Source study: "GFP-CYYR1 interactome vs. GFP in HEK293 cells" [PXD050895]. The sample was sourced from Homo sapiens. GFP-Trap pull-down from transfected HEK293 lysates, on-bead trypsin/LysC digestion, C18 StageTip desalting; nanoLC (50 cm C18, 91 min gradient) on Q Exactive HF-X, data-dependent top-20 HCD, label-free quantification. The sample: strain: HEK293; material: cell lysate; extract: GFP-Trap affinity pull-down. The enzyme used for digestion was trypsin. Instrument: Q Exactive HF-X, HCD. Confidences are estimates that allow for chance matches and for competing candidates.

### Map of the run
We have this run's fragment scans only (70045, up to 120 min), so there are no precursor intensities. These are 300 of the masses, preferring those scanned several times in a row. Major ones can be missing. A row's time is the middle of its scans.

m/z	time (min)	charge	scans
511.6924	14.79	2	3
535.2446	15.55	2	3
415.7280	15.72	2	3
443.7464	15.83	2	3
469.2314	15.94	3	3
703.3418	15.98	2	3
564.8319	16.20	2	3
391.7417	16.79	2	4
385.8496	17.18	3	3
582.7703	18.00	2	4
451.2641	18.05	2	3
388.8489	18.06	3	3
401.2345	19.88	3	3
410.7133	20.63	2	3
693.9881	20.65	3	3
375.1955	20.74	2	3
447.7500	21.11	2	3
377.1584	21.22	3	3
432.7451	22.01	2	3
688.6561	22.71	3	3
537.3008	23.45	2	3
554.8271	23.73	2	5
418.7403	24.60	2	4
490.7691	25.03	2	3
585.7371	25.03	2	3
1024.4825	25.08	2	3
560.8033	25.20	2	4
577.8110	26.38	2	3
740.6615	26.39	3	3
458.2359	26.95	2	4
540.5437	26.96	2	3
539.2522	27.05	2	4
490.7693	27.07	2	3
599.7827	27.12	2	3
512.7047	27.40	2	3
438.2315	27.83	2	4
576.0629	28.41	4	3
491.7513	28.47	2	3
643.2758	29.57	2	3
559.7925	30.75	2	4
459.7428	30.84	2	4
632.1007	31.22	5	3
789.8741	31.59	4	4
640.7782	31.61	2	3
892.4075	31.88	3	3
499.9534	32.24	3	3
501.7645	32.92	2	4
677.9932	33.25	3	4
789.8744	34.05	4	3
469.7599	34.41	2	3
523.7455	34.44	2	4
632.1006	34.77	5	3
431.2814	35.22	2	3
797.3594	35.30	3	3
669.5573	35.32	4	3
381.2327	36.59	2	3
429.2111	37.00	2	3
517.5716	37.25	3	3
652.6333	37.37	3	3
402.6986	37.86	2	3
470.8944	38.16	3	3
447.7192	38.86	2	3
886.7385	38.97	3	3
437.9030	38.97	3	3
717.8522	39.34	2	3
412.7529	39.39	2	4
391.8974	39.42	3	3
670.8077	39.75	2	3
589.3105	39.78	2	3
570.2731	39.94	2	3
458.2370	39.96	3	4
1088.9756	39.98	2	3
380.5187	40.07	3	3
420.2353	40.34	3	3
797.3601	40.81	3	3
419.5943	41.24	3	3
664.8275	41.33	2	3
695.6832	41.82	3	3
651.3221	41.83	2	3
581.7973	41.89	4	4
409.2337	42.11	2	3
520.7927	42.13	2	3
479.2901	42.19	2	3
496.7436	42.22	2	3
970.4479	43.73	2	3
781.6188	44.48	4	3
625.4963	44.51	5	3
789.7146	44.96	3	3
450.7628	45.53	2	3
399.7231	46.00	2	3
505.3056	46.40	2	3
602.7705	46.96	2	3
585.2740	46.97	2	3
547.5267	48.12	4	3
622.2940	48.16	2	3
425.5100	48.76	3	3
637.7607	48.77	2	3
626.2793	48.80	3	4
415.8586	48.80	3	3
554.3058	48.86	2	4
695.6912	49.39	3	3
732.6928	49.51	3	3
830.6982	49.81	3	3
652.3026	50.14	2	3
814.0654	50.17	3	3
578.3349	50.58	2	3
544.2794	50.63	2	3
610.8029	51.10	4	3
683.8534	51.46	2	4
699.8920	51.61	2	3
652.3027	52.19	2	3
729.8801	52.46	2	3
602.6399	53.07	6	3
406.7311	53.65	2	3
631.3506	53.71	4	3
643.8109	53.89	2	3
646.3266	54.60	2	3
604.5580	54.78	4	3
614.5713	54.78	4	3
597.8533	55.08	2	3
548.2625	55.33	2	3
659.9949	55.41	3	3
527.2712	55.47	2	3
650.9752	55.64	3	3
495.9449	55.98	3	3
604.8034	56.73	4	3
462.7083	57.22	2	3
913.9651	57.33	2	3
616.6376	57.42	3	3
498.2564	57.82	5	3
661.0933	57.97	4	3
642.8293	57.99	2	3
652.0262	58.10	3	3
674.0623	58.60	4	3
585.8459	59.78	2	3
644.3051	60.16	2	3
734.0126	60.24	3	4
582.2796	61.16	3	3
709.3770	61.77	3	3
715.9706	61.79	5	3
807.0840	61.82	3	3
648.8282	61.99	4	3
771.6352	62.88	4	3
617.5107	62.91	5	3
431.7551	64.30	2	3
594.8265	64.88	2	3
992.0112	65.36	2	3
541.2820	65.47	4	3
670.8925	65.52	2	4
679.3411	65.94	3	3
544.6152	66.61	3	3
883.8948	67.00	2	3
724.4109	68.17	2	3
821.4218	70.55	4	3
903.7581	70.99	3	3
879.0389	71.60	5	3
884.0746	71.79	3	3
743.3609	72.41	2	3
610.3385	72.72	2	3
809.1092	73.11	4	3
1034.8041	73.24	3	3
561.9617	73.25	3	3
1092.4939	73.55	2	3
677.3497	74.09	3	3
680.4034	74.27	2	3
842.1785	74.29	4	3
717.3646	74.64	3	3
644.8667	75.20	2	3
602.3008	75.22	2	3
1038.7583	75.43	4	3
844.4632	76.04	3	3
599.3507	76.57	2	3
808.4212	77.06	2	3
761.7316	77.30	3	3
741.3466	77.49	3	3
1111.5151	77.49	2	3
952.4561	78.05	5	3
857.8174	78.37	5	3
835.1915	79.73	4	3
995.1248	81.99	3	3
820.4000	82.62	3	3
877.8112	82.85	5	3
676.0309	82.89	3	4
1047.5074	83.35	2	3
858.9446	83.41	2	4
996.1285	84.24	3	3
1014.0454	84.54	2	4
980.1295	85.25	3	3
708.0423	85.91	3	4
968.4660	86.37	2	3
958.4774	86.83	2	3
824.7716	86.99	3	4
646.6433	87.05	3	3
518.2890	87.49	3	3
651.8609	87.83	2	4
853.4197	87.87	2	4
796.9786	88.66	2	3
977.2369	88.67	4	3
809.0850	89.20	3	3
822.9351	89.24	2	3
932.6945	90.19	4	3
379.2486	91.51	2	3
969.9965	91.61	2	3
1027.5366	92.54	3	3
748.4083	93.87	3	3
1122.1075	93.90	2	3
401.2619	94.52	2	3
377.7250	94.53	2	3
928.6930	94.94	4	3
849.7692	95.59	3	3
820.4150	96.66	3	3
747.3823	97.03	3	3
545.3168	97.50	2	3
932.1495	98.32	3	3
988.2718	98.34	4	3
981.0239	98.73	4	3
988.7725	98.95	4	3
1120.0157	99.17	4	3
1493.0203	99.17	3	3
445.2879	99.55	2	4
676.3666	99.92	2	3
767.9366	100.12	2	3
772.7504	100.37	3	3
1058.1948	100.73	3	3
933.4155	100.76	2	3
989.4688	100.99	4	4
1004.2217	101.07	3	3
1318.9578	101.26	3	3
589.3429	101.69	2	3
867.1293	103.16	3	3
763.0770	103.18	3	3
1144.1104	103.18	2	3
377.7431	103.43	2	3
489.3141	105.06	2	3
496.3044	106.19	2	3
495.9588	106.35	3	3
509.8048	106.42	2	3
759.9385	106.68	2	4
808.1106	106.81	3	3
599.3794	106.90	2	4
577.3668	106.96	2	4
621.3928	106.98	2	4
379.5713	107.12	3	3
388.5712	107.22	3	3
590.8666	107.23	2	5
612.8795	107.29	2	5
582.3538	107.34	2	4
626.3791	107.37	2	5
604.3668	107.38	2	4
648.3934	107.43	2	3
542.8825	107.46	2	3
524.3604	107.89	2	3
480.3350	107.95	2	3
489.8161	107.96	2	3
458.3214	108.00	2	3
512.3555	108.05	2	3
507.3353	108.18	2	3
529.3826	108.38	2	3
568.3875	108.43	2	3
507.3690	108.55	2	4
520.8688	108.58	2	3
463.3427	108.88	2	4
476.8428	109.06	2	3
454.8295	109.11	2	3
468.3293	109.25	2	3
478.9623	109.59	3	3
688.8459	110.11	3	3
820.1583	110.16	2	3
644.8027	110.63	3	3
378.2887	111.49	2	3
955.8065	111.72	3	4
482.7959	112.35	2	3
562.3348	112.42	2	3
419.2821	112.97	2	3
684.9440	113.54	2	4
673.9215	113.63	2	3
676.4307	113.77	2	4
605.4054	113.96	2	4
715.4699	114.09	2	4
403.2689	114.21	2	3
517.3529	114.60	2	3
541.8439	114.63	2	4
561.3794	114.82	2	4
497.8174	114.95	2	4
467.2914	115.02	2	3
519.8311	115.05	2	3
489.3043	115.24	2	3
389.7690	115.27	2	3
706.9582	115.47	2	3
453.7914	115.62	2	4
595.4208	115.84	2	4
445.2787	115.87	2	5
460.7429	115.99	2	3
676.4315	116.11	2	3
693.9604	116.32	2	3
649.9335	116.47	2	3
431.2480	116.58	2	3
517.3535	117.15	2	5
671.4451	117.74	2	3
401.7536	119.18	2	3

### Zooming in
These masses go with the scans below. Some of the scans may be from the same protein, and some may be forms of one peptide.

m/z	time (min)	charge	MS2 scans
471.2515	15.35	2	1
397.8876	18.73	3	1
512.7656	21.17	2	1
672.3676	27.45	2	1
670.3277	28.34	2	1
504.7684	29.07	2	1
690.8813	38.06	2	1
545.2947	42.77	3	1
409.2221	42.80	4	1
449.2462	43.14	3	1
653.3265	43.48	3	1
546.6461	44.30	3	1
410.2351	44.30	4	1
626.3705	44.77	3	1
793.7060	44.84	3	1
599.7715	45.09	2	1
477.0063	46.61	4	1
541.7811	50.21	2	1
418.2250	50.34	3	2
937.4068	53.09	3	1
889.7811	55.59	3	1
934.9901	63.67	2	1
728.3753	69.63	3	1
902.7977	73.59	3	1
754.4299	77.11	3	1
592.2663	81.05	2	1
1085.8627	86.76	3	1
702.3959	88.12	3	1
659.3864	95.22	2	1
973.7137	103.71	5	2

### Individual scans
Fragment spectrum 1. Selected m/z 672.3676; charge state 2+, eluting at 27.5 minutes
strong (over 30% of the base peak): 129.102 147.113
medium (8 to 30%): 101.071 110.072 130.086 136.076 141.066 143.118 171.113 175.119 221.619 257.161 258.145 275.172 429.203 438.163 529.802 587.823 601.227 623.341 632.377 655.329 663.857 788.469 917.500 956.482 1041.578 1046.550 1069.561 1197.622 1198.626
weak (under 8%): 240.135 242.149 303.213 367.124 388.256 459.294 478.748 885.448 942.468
Proposed sequence: VADSDRQLALQK - 99%
Source protein: Putative E3 ubiquitin-protein ligase UNKL (UNKL, Q9H9P5)
Peak labels:
m/z 147.113: y1
m/z 275.172: y2
m/z 388.256: y3
m/z 459.294: y4
m/z 529.802: y9++
m/z 171.113: b2
m/z 885.448: b8
m/z 956.482: b9
m/z 478.748: b9++
m/z 1069.561: b10
m/z 1197.622: b11
m/z 129.102: y1-H2O
m/z 130.086: y1-NH3
m/z 257.161: y2-H2O
m/z 1041.578: y9-NH3
m/z 143.118: a2
m/z 258.145: a3
m/z 663.857: precursor-NH3++
m/z 101.071: imm(Q)
m/z 1198.626: b11 M+1

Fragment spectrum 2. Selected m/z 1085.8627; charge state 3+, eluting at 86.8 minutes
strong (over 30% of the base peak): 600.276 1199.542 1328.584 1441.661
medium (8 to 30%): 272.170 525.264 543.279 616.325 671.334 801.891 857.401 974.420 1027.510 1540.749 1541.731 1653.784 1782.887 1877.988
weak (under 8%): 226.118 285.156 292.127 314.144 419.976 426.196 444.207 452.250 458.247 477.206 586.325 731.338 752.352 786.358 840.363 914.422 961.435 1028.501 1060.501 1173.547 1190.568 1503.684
Proposed sequence: LDNTVQDAGLYQGQVLVIEPQNEDGTWPR - 90%
Source protein: Ubiquitin carboxyl-terminal hydrolase 4 (USP4, Q13107)
Peak labels:
m/z 272.170: y2
m/z 458.247: y3
m/z 616.325: y5
m/z 731.338: y6
m/z 974.420: y8
m/z 1199.542: y10
m/z 600.276: y10++
m/z 1328.584: y11
m/z 1441.661: y12
m/z 1540.749: y13
m/z 444.207: b4
m/z 543.279: b5
m/z 671.334: b6
m/z 786.358: b7
m/z 857.401: b8
m/z 914.422: b9
m/z 1027.510: b10
m/z 1190.568: b11
m/z 1503.684: b14
m/z 426.196: b4-H2O
m/z 525.264: b5-H2O
m/z 840.363: b8-NH3
m/z 1173.547: b11-NH3
m/z 226.118: PQ internal
m/z 285.156: GQV internal
m/z 292.127: YQ internal
m/z 314.144: QGQ internal
m/z 477.206: YQGQ internal

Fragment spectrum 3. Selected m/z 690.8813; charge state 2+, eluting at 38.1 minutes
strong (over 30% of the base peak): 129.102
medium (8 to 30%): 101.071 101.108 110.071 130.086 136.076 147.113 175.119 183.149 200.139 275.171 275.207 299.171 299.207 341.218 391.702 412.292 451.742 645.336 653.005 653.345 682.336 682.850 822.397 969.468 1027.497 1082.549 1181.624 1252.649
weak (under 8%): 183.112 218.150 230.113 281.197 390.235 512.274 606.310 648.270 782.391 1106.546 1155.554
Proposed sequence: KAVLFCLSEDKK - 99%
Source protein: Cofilin-1 (CFL1, P23528)
Peak labels:
m/z 147.113: y1
m/z 275.207: y2
m/z 390.235: y3
m/z 606.310: y5
m/z 822.397: y7
m/z 969.468: y8
m/z 1082.549: y9
m/z 1181.624: y10
m/z 1252.649: y11
m/z 200.139: b2
m/z 299.207: b3
m/z 412.292: b4
m/z 1106.546: b10
m/z 129.102: y1-H2O
m/z 130.086: y1-NH3
m/z 183.112: b2-NH3
m/z 281.197: b3-H2O
m/z 645.336: b6-NH3
m/z 101.108: a1

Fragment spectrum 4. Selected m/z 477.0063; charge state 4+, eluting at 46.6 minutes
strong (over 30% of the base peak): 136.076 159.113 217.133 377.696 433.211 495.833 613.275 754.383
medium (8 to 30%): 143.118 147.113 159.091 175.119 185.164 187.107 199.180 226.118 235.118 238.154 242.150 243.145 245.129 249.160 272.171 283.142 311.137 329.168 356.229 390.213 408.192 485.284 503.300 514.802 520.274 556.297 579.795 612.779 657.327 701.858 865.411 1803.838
Proposed sequence: FNKIPFYLQPHASSGAK - 90%
Source protein: WD repeat-containing protein 48 (WDR48, Q8TAF3)
Peak labels:
m/z 147.113: y1
m/z 520.274: y6
m/z 657.327: y7
m/z 329.168: y7++
m/z 754.383: y8
m/z 377.696: y8++
m/z 579.795: y11++
m/z 701.858: y13++
m/z 390.213: b3
m/z 503.300: b4
m/z 865.411: y9-NH3
m/z 433.211: y9-NH3++
m/z 485.284: b4-H2O
m/z 243.145: b4-H2O++
m/z 217.133: PF-CO internal
m/z 226.118: QP internal
m/z 235.118: PH internal
m/z 242.150: LQ internal
m/z 245.129: PF internal
m/z 283.142: FY-CO internal
m/z 311.137: FY internal
m/z 356.229: NKI internal
m/z 408.192: PFY internal
m/z 136.076: imm(Y)

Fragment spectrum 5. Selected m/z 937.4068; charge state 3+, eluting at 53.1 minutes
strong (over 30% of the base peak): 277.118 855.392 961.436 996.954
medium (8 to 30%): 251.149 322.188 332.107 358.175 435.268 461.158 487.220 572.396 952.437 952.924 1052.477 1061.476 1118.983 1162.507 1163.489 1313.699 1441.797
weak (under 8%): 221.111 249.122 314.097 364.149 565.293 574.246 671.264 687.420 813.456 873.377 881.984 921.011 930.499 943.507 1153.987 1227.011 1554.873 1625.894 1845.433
Proposed sequence: [Gln->pyro-Glu]-QVFESDEAPDGNSYQDDQDDLKRR - 90%
Source protein: Dedicator of cytokinesis protein 7 (DOCK7, Q96N67)
Peak labels:
m/z 572.396: y4
m/z 687.420: y5
m/z 930.499: y7
m/z 855.392: y14++
m/z 961.436: y16++
m/z 996.954: y17++
m/z 1061.476: y18++
m/z 1118.983: y19++
m/z 1162.507: y20++
m/z 1227.011: y21++
m/z 358.175: b3
m/z 487.220: b4
m/z 574.246: b5
m/z 952.437: y16-H2O++
m/z 952.924: y16-NH3++
m/z 1052.477: y18-H2O++
m/z 1153.987: y20-NH3++
m/z 671.264: b6-H2O
m/z 249.122: FE-CO internal
m/z 277.118: FE internal
m/z 314.097: ESD-H2O internal
m/z 332.107: ESD internal
m/z 364.149: FES internal

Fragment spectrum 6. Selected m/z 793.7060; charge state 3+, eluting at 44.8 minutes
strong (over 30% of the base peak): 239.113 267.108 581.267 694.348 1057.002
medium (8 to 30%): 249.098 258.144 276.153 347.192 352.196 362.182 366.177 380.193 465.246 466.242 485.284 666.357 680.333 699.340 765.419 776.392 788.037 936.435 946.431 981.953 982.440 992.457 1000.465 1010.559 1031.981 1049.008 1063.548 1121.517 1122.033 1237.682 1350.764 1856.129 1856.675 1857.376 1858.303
Proposed sequence: HELQANCYEEVKDRCTLAEK - 90%
Source protein: Cofilin-1 (CFL1, P23528)
Peak labels:
m/z 276.153: y2
m/z 347.192: y3
m/z 1063.548: y9
m/z 936.435: y16++
m/z 1000.465: y17++
m/z 1057.002: y18++
m/z 1121.517: y19++
m/z 267.108: b2
m/z 380.193: b3
m/z 258.144: y2-H2O
m/z 249.098: b2-H2O
m/z 362.182: b3-H2O
m/z 239.113: a2
m/z 352.196: a3
m/z 788.037: precursor-NH3+++

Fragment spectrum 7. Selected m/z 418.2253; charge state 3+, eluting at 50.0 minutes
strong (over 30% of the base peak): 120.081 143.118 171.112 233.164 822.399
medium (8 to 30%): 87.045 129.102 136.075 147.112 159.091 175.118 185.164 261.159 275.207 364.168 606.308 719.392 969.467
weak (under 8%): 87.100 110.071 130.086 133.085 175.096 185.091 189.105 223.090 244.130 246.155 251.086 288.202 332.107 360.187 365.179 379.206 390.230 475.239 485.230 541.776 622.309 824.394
Against scan 3, this peptide measures about 128.09 Da lighter. Recurring here: that scan's y1, y2, y3, y5, y7 and y8. Moved by the same mass: that scan's b3 to 171.112 (b2 here).
Proposed sequence: AVLFCLSEDKK - 99%
Source protein: Cofilin-1 (CFL1, P23528)
Peak labels:
m/z 147.112: y1
m/z 275.207: y2
m/z 390.230: y3
m/z 606.308: y5
m/z 719.392: y6
m/z 822.399: y7
m/z 969.467: y8
m/z 541.776: y9++
m/z 171.112: b2
m/z 129.102: y1-H2O
m/z 130.086: y1-NH3
m/z 143.118: a2
m/z 223.090: FC-CO internal
m/z 233.164: LF-CO internal
m/z 244.130: DK internal
m/z 251.086: FC internal
m/z 261.159: LF internal
m/z 332.107: SED internal
m/z 364.168: LFC internal
m/z 120.081: imm(F)

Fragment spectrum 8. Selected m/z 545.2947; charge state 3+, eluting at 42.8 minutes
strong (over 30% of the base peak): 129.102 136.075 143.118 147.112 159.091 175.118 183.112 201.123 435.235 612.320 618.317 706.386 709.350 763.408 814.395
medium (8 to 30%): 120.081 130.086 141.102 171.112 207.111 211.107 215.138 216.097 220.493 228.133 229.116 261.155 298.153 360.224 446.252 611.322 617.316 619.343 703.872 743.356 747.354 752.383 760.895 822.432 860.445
Proposed sequence: LNSELWKPESFRK - 90%
Source protein: Lysine-specific demethylase 3A (KDM3A, Q9Y4C1)
Peak labels:
m/z 147.112: y1
m/z 763.408: y6
m/z 446.252: y7++
m/z 703.872: y11++
m/z 760.895: y12++
m/z 228.133: b2
m/z 129.102: y1-H2O
m/z 130.086: y1-NH3
m/z 752.383: y12-NH3++
m/z 211.107: b2-NH3
m/z 120.081: imm(F)
m/z 159.091: imm(W)
Likely also present: NRVQNMALYADVGGK/3 at m/z 545.95, with y3 261.155, y4 360.224, b5 612.320, y7 709.350, b6 743.356, b7 814.395, y8 822.432

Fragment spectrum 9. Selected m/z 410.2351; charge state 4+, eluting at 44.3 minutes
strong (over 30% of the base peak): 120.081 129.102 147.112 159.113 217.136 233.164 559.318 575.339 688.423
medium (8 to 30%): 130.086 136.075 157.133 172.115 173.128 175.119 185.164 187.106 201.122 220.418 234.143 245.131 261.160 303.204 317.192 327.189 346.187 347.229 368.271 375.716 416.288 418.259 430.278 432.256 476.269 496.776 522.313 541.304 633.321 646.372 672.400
Proposed sequence: KGPRVDPLETELGVK - 99%
Source protein: Ubiquitin-protein ligase E3A (UBE3A, Q05086)
Peak labels:
m/z 147.112: y1
m/z 303.204: y3
m/z 416.288: y4
m/z 646.372: y6
m/z 327.189: b6++
m/z 375.716: b7++
m/z 432.256: b8++
m/z 496.776: b9++
m/z 129.102: y1-H2O
m/z 130.086: y1-NH3
m/z 261.160: b5-NH3++

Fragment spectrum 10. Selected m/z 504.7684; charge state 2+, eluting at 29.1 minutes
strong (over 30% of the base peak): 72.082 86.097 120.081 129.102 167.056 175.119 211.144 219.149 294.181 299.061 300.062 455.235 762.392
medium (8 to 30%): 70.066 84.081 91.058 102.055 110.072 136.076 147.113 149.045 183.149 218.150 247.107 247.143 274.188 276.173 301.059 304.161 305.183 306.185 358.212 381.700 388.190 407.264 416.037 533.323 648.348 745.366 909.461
Proposed sequence: VFNDMKVR - 99%
Source protein: Cofilin-1 (CFL1, P23528) (or a close relative)
Peak labels:
m/z 175.119: y1
m/z 274.188: y2
m/z 533.323: y4
m/z 648.348: y5
m/z 762.392: y6
m/z 381.700: y6++
m/z 909.461: y7
m/z 455.235: y7++
m/z 247.143: b2
m/z 745.366: y6-NH3
m/z 219.149: a2
m/z 72.082: imm(V)
m/z 84.081: imm(K-NH3)
m/z 120.081: imm(F)

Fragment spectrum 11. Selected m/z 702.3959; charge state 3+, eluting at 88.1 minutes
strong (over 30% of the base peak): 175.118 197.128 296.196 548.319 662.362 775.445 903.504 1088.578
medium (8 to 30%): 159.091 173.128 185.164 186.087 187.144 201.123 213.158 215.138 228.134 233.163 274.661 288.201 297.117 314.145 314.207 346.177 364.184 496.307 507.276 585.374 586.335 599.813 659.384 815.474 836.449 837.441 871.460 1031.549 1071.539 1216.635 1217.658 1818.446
Proposed sequence: ITVLYSLVQGQQLNPYLR - 99%
Source protein: Ubiquitin-protein ligase E3A (UBE3A, Q05086)
Peak labels:
m/z 175.118: y1
m/z 288.201: y2
m/z 548.319: y4
m/z 274.661: y4++
m/z 662.362: y5
m/z 775.445: y6
m/z 903.504: y7
m/z 1031.549: y8
m/z 1088.578: y9
m/z 1216.635: y10
m/z 215.138: b2
m/z 314.207: b3
m/z 1071.539: y9-NH3
m/z 197.128: b2-H2O
m/z 296.196: b3-H2O
m/z 659.384: b6-H2O
m/z 187.144: a2
m/z 173.128: TV-CO internal
m/z 185.164: VL-CO internal
m/z 186.087: QG internal
m/z 201.123: TV internal
m/z 213.158: VL internal
m/z 228.134: VQ internal
m/z 314.145: QGQ internal
m/z 346.177: LYS-H2O internal
m/z 364.184: LYS internal

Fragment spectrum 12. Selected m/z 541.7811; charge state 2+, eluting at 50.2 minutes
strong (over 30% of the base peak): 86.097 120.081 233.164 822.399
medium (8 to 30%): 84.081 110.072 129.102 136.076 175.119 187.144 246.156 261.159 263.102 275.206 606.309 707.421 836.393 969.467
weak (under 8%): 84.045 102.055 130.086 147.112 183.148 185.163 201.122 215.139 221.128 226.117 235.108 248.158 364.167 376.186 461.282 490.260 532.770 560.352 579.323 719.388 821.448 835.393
Against scan 7, this peptide measures about 170.11 Da lighter. Recurring here: that scan's y1, y2, y5, y6, y7 and y8.
Proposed sequence: LFCLSEDKK - 99%
Source protein: Cofilin-1 (CFL1, P23528)
Peak labels:
m/z 147.112: y1
m/z 275.206: y2
m/z 606.309: y5
m/z 719.388: y6
m/z 822.399: y7
m/z 969.467: y8
m/z 261.159: b2
m/z 364.167: b3
m/z 129.102: y1-H2O
m/z 130.086: y1-NH3
m/z 233.164: a2
m/z 532.770: precursor-H2O++
m/z 201.122: LS internal
m/z 84.045: imm(E-H2O)
m/z 84.081: imm(K-NH3)
m/z 86.097: imm(L/I)
m/z 102.055: imm(E)
m/z 120.081: imm(F)

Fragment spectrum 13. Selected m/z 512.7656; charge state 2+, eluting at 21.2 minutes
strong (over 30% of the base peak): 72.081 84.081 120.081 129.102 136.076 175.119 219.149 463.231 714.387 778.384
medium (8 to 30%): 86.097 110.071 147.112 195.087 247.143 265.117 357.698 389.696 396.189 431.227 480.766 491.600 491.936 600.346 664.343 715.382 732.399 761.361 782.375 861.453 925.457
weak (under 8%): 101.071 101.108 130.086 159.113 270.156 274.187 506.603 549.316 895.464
Relative to scan 10, the neutral mass is about 15.99 Da heavier. Shared peaks include scan 10's b2, y1 and y2. Shifted by that mass, divided by the ion's charge: scan 10's y4 to 549.316, y5 to 664.343, y6 to 778.384, y6++ to 389.696, y7 to 925.457.
Proposed sequence: VFNDM[Oxidation]KVR - 99%
Source protein: Cofilin-1 (CFL1, P23528) (or a close relative)
Peak labels:
m/z 175.119: y1
m/z 274.187: y2
m/z 549.316: y4
m/z 664.343: y5
m/z 778.384: y6
m/z 389.696: y6++
m/z 925.457: y7
m/z 463.231: y7++
m/z 247.143: b2
m/z 600.346: y5-CH4SO
m/z 714.387: y6-CH4SO
m/z 761.361: y6-NH3
m/z 357.698: y6-CH4SO++
m/z 861.453: y7-CH4SO
m/z 219.149: a2
m/z 480.766: precursor-CH4SO++
m/z 72.081: imm(V)
m/z 84.081: imm(K-NH3)
m/z 101.108: imm(K)
m/z 120.081: imm(F)

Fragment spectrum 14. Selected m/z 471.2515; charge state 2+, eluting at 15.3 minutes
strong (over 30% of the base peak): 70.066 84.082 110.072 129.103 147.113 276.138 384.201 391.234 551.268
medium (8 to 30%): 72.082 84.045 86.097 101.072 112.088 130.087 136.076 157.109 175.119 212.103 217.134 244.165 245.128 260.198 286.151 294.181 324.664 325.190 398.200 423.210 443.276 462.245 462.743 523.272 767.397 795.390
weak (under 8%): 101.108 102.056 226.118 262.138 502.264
Proposed sequence: REHQPFK - 99%
Source protein: RNA ligase 1 (RLIG1, Q8N999)
Peak labels:
m/z 147.113: y1
m/z 294.181: y2
m/z 391.234: y3
m/z 286.151: b2
m/z 423.210: b3
m/z 551.268: b4
m/z 276.138: b4++
m/z 324.664: b5++
m/z 795.390: b6
m/z 398.200: b6++
m/z 129.103: y1-H2O
m/z 130.087: y1-NH3
m/z 502.264: y4-NH3
m/z 523.272: a4
m/z 767.397: a6
m/z 462.245: precursor-H2O++
m/z 217.134: PF-CO internal
m/z 226.118: QP internal
m/z 245.128: PF internal
m/z 70.066: imm(P)
m/z 84.045: imm(E-H2O)
m/z 84.082: imm(K-NH3)
m/z 101.072: imm(Q)
m/z 101.108: imm(K)
m/z 102.056: imm(E)
m/z 110.072: imm(H)
m/z 112.088: imm(R-NH3)

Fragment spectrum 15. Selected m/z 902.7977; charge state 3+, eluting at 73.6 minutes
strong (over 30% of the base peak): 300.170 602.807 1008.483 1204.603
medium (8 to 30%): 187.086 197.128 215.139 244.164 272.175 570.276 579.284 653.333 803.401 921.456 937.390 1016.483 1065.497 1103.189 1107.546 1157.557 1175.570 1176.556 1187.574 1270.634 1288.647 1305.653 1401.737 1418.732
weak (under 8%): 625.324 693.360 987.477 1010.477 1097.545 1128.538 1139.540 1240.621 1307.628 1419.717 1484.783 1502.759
Proposed sequence: SSTVLHTFNSTILTPVSNNNSGFLR - 90%
Source protein: Lysine-specific demethylase 3A (KDM3A, Q9Y4C1)
Peak labels:
m/z 693.360: y6
m/z 921.456: y8
m/z 1008.483: y9
m/z 1107.546: y10
m/z 1204.603: y11
m/z 602.807: y11++
m/z 1305.653: y12
m/z 653.333: y12++
m/z 1418.732: y13
m/z 625.324: b6
m/z 987.477: b9
m/z 1175.570: b11
m/z 1288.647: b12
m/z 1401.737: b13
m/z 1502.759: b14
m/z 1187.574: y11-NH3
m/z 1157.557: b11-H2O
m/z 579.284: b11-H2O++
m/z 1270.634: b12-H2O
m/z 1484.783: b14-H2O
m/z 197.128: PV internal
m/z 215.139: TI internal

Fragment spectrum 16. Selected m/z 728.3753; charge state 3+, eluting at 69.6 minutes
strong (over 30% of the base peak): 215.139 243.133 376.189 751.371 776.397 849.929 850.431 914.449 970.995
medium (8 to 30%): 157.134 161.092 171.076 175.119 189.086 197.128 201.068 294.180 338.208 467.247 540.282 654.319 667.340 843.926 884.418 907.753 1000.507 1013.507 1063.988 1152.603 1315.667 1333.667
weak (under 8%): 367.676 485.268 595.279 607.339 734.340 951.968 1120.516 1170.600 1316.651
Proposed sequence: EILEFPARDVYVPNTTYR - 99%
Source protein: Dedicator of cytokinesis protein 7 (DOCK7, Q96N67)
Peak labels:
m/z 175.119: y1
m/z 540.282: y4
m/z 654.319: y5
m/z 751.371: y6
m/z 376.189: y6++
m/z 850.431: y7
m/z 1013.507: y8
m/z 776.397: y13++
m/z 849.929: y14++
m/z 914.449: y15++
m/z 970.995: y16++
m/z 243.133: b2
m/z 1170.600: b10
m/z 1333.667: b11
m/z 667.340: b11++
m/z 734.340: y6-NH3
m/z 367.676: y6-NH3++
m/z 338.208: b3-H2O
m/z 467.247: b4-H2O
m/z 1152.603: b10-H2O
m/z 1315.667: b11-H2O
m/z 1316.651: b11-NH3
m/z 215.139: a2
m/z 197.128: VP internal

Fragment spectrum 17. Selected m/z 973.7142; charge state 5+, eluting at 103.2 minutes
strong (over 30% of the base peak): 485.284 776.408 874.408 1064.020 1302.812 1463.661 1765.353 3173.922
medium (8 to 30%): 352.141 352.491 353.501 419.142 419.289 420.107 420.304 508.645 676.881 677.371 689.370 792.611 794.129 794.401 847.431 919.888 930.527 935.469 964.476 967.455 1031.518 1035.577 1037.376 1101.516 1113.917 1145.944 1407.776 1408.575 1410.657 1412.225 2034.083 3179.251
Proposed sequence: unidentified

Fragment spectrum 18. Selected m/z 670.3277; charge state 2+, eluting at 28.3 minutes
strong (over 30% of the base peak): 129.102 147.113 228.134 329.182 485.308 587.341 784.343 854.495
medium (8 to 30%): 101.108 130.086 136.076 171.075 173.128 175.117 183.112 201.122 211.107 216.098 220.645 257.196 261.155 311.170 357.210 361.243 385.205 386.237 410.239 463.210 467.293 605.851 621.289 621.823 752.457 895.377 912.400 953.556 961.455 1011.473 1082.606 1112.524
Proposed sequence: INTVQYGTSDNK - 99%
Source protein: Zinc finger-containing ubiquitin peptidase 1 (ZUP1, Q96AP4)
Peak labels:
m/z 147.113: y1
m/z 261.155: y2
m/z 463.210: y4
m/z 621.289: y6
m/z 784.343: y7
m/z 912.400: y8
m/z 1011.473: y9
m/z 1112.524: y10
m/z 228.134: b2
m/z 329.182: b3
m/z 129.102: y1-H2O
m/z 130.086: y1-NH3
m/z 895.377: y8-NH3
m/z 211.107: b2-NH3
m/z 311.170: b3-H2O
m/z 410.239: b4-H2O
m/z 173.128: TV-CO internal
m/z 183.112: TV-H2O internal
m/z 201.122: TV internal
m/z 216.098: NT internal
m/z 101.108: imm(K)
m/z 136.076: imm(Y)
Likely also present: KKEVPAVPETLK/2 at m/z 669.90, with b2 257.196, y3 361.243, b3 386.237, b4 485.308, y5 587.341, y8 854.495, y10 1082.606

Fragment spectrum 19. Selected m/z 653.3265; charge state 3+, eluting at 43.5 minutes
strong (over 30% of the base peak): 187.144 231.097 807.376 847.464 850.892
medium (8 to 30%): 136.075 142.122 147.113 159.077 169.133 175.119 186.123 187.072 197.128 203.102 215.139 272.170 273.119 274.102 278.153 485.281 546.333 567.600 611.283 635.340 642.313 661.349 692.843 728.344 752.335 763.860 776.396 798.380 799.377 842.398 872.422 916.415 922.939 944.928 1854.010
Proposed sequence: ITETEDPVKFHEAWQK - 90%
Source protein: CTP synthase 2 (CTPS2, Q9NRF8)
Peak labels:
m/z 147.113: y1
m/z 798.380: y6
m/z 635.340: y10++
m/z 692.843: y11++
m/z 872.422: y14++
m/z 922.939: y15++
m/z 215.139: b2
m/z 842.398: b14++
m/z 799.377: y13-NH3++
m/z 197.128: b2-H2O
m/z 187.144: a2

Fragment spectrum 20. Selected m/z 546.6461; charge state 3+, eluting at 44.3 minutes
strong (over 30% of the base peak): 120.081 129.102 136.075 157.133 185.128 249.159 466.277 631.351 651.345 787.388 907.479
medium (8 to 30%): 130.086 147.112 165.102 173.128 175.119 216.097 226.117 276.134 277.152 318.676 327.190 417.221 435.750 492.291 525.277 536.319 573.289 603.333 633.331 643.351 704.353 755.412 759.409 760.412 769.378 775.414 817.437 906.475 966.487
Proposed sequence: KGPRVDPLETELGVK - 90%
Source protein: Ubiquitin-protein ligase E3A (UBE3A, Q05086)
Peak labels:
m/z 147.112: y1
m/z 775.414: y7
m/z 755.412: y14++
m/z 327.190: b6++
m/z 129.102: y1-H2O
m/z 130.086: y1-NH3
m/z 435.750: y8-H2O++
m/z 318.676: b6-NH3++
Likely also present: AIFQTIQNR/2 at m/z 545.80, with y1 175.119, b2 185.128, y3 417.221, y5 631.351, y6 759.409, y7 906.475

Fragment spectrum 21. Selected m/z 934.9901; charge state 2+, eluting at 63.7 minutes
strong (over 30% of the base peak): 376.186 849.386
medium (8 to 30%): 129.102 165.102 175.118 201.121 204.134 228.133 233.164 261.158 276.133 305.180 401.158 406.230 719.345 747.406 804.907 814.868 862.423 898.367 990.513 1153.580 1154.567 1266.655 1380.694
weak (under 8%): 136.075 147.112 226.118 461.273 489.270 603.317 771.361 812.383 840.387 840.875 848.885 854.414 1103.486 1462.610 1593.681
Proposed sequence: FLDINLYKDNNITTGK - 99%
Source protein: CTP synthase 2 (CTPS2, Q9NRF8)
Peak labels:
m/z 147.112: y1
m/z 204.134: y2
m/z 305.180: y3
m/z 406.230: y4
m/z 747.406: y7
m/z 862.423: y8
m/z 990.513: y9
m/z 1153.580: y10
m/z 1266.655: y11
m/z 1380.694: y12
m/z 804.907: y14++
m/z 261.158: b2
m/z 376.186: b3
m/z 489.270: b4
m/z 603.317: b5
m/z 129.102: y1-H2O
m/z 233.164: a2
m/z 461.273: a4
m/z 228.133: IN internal
m/z 136.075: imm(Y)

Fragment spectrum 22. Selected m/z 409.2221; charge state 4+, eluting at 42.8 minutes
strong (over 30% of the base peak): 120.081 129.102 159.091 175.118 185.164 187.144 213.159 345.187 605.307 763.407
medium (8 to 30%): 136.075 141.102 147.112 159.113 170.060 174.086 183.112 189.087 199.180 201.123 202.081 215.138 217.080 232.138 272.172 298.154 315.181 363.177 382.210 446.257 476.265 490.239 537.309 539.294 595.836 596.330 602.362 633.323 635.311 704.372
Same neutral mass as scan 8, in a different charge state and at about the same time. The peaks in common include scan 8's y1, y6 and y7++.
Proposed sequence: LNSELWKPESFRK - 98%
Source protein: Lysine-specific demethylase 3A (KDM3A, Q9Y4C1)
Peak labels:
m/z 147.112: y1
m/z 537.309: y4
m/z 763.407: y6
m/z 382.210: y6++
m/z 446.257: y7++
m/z 539.294: y8++
m/z 595.836: y9++
m/z 129.102: y1-H2O
m/z 120.081: imm(F)
m/z 159.091: imm(W)

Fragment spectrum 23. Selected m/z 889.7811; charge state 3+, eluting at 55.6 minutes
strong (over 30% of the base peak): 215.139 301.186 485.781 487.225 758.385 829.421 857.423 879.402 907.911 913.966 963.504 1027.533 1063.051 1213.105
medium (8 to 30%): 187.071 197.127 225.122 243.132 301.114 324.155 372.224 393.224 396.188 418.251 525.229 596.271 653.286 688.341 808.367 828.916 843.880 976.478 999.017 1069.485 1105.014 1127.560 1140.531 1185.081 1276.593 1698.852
Proposed sequence: EIGGGEAGAVIGGSAGASPPSTLTPDSRR - 90%
Source protein: Induced myeloid leukemia cell differentiation protein Mcl-1 (MCL1, Q07820)
Peak labels:
m/z 418.251: y3
m/z 828.916: y17++
m/z 857.423: y18++
m/z 913.966: y19++
m/z 963.504: y20++
m/z 999.017: y21++
m/z 1027.533: y22++
m/z 1063.051: y23++
m/z 1127.560: y24++
m/z 1213.105: y27++
m/z 243.132: b2
m/z 225.122: b2-H2O
m/z 396.188: b5-H2O
m/z 525.229: b6-H2O
m/z 596.271: b7-H2O
m/z 653.286: b8-H2O
m/z 215.139: a2
m/z 187.071: GE internal
m/z 301.114: GGGE internal
Likely also present: SRQDPGTDRTEDSGLAAGPPEAAGENFAPCSVAPGK/4 at m/z 889.66, with y3 301.186, y4 372.224, b4 487.225, y8 758.385, y9 829.421, y13 1276.593

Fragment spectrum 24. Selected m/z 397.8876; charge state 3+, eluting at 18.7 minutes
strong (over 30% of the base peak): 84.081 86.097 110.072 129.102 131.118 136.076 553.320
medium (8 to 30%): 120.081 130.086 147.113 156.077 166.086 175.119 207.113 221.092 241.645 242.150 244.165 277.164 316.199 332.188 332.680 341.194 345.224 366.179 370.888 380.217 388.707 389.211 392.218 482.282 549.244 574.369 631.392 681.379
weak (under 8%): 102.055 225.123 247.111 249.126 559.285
Proposed sequence: not identified

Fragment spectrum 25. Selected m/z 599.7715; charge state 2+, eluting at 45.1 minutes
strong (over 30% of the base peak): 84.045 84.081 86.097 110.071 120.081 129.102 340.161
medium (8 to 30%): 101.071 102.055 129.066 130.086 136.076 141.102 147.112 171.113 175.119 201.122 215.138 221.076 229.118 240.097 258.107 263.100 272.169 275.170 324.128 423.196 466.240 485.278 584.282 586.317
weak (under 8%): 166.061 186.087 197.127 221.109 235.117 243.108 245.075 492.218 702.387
Proposed sequence: LDEQEPFPHS - 90%
Source protein: Glutamyl-tRNA(Gln) amidotransferase subunit C, mitochondrial (GATC, O43716)
Peak labels:
m/z 243.108: y2
m/z 340.161: y3
m/z 584.282: y5
m/z 229.118: b2
m/z 201.122: a2
m/z 84.045: imm(E-H2O)
m/z 86.097: imm(L/I)
m/z 101.071: imm(Q)
m/z 102.055: imm(E)
m/z 110.071: imm(H)
m/z 120.081: imm(F)

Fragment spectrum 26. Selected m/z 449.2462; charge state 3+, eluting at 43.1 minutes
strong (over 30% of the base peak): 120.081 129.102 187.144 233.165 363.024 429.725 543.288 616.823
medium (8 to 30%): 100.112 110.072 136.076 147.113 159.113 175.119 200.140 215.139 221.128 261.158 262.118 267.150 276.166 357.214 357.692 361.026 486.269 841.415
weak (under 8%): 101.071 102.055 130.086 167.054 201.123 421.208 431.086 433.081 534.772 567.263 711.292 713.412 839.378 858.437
Proposed sequence: LFNIPAERETR - 99%
Source protein: Ubiquitin carboxyl-terminal hydrolase 4 (USP4, Q13107)
Peak labels:
m/z 175.119: y1
m/z 276.166: y2
m/z 858.437: y7
m/z 429.725: y7++
m/z 486.269: y8++
m/z 543.288: y9++
m/z 616.823: y10++
m/z 261.158: b2
m/z 841.415: y7-NH3
m/z 421.208: y7-NH3++
m/z 534.772: y9-NH3++
m/z 233.165: a2
m/z 262.118: FN internal
m/z 102.055: imm(E)
m/z 120.081: imm(F)

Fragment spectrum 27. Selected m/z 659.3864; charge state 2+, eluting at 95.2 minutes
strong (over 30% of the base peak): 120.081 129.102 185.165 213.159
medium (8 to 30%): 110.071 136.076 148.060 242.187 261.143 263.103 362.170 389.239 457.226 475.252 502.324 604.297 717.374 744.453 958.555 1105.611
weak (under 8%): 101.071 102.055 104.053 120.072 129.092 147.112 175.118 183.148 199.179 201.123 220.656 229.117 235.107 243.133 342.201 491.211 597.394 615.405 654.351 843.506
Proposed sequence: LVFDVELLKLE - 99%
Source protein: Peptidyl-prolyl cis-trans isomerase FKBP1A (FKBP1A, P62942) (or a close relative)
Peak labels:
m/z 148.060: y1
m/z 261.143: y2
m/z 389.239: y3
m/z 502.324: y4
m/z 615.405: y5
m/z 744.453: y6
m/z 843.506: y7
m/z 958.555: y8
m/z 1105.611: y9
m/z 213.159: b2
m/z 475.252: b4
m/z 243.133: y2-H2O
m/z 597.394: y5-H2O
m/z 185.165: a2
m/z 201.123: VE-CO internal
m/z 229.117: VE internal
m/z 235.107: FD-CO internal
m/z 242.187: LK internal
m/z 263.103: FD internal
m/z 342.201: VEL internal
m/z 362.170: VFD internal
m/z 457.226: DVEL internal
m/z 491.211: FDVE internal
m/z 102.055: imm(E)
m/z 120.081: imm(F)

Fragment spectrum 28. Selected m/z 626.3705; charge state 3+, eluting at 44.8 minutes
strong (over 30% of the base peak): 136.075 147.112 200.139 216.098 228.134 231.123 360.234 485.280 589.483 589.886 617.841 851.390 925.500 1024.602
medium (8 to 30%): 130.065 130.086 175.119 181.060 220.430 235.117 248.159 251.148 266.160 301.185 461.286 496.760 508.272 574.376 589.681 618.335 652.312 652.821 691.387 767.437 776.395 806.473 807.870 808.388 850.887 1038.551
Proposed sequence: KHPLHLLIPHGAFQIR - 90%
Source protein: RNA ligase 1 (RLIG1, Q8N999)
Peak labels:
m/z 175.119: y1
m/z 691.387: y6
m/z 925.500: y8
m/z 806.473: y14++
m/z 266.160: b2

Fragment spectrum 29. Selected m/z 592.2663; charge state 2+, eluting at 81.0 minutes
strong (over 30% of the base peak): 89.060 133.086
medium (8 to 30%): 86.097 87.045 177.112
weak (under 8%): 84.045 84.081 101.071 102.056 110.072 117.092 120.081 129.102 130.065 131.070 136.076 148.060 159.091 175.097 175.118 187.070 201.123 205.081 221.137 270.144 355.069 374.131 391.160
Proposed sequence: SSLEAASFWGE - 90%
Source protein: Serine/threonine-protein kinase RIO2 (RIOK2, Q9BVS4)
Peak labels:
m/z 148.060: y1
m/z 205.081: y2
m/z 391.160: y3
m/z 187.070: y2-H2O
m/z 270.144: b3-H2O
m/z 84.045: imm(E-H2O)
m/z 86.097: imm(L/I)
m/z 102.056: imm(E)
m/z 120.081: imm(F)
m/z 159.091: imm(W)

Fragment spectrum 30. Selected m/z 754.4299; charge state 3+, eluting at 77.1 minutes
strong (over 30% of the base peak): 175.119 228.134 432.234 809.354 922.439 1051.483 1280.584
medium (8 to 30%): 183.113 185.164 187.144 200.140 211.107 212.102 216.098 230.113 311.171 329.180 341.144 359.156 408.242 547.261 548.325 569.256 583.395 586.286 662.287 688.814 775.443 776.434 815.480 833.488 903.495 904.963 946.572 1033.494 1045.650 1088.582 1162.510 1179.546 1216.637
Against scan 11, this peptide measures about 156.10 Da heavier. The peaks in common include scan 11's y1, y4, y6, y7, y9 and y10.
Proposed sequence: RITVLYSLVQGQQLNPYLR - 99%
Source protein: Ubiquitin-protein ligase E3A (UBE3A, Q05086)
Peak labels:
m/z 175.119: y1
m/z 548.325: y4
m/z 775.443: y6
m/z 903.495: y7
m/z 1088.582: y9
m/z 1216.637: y10
m/z 583.395: b5
m/z 833.488: b7
m/z 946.572: b8
m/z 1045.650: b9
m/z 815.480: b7-H2O
m/z 408.242: b7-H2O++

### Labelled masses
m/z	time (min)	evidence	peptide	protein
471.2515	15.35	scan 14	REHQPFK	RLIG1
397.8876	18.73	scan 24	unknown	-
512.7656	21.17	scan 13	VFNDM[Oxidation]KVR	CFL1 (or a close relative)
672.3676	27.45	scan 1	VADSDRQLALQK	UNKL
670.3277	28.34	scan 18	INTVQYGTSDNK	ZUP1
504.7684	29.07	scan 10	VFNDMKVR	CFL1 (or a close relative)
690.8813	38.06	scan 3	KAVLFCLSEDKK	CFL1
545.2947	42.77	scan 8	LNSELWKPESFRK	KDM3A
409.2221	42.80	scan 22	LNSELWKPESFRK	KDM3A
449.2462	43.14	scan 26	LFNIPAERETR	USP4
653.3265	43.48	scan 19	ITETEDPVKFHEAWQK	CTPS2
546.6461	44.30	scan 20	KGPRVDPLETELGVK	UBE3A
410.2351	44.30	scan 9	KGPRVDPLETELGVK	UBE3A
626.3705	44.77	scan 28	KHPLHLLIPHGAFQIR	RLIG1
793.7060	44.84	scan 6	HELQANCYEEVKDRCTLAEK	CFL1
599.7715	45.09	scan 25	LDEQEPFPHS	GATC
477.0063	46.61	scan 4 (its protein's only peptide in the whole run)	FNKIPFYLQPHASSGAK	WDR48 (rests on one peptide)
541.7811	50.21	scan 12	LFCLSEDKK	CFL1
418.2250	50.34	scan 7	AVLFCLSEDKK	CFL1
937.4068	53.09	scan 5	[Gln->pyro-Glu]-QVFESDEAPDGNSYQDDQDDLKRR	DOCK7
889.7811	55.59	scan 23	EIGGGEAGAVIGGSAGASPPSTLTPDSRR	MCL1
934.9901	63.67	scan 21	FLDINLYKDNNITTGK	CTPS2
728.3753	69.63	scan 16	EILEFPARDVYVPNTTYR	DOCK7
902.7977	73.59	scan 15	SSTVLHTFNSTILTPVSNNNSGFLR	KDM3A
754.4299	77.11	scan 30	RITVLYSLVQGQQLNPYLR	UBE3A
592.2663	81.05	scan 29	SSLEAASFWGE	RIOK2
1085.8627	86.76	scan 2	LDNTVQDAGLYQGQVLVIEPQNEDGTWPR	USP4
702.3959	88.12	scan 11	ITVLYSLVQGQQLNPYLR	UBE3A
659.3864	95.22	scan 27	LVFDVELLKLE	FKBP1A (or a close relative)
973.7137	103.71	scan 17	unknown	-

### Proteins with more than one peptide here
- Scans 2 and 26: 2 peptides of Ubiquitin carboxyl-terminal hydrolase 4 (USP4, Q13107). These scans cover residues 172-182 and 198-226 of its 963 residues.
- Scans 3, 6, 7, 10, 12 and 13: 5 peptides of Cofilin-1 (CFL1, P23528). These scans cover residues 14-21, 34-45 and 133-152 of its 166 residues. 1 of the peptides could also come from a close relative.
- Scans 5 and 16: 2 peptides of Dedicator of cytokinesis protein 7 (DOCK7, Q96N67). These scans cover residues 156-179 and 544-561 of its 2140 residues.
- Scans 8, 15 and 22: 2 peptides of Lysine-specific demethylase 3A (KDM3A, Q9Y4C1). These scans cover residues 862-886 and 985-997 of its 1321 residues.
- Scans 9, 11, 20 and 30: 3 peptides of Ubiquitin-protein ligase E3A (UBE3A, Q05086). These scans cover residues 421-435 and 506-524 of its 875 residues.
- Scans 14 and 28: 2 peptides of RNA ligase 1 (RLIG1, Q8N999). These scans cover residues 27-33 and 212-227 of its 325 residues.
- Scans 19 and 21: 2 peptides of CTP synthase 2 (CTPS2, Q9NRF8). These scans cover residues 77-92 and 345-360 of its 586 residues.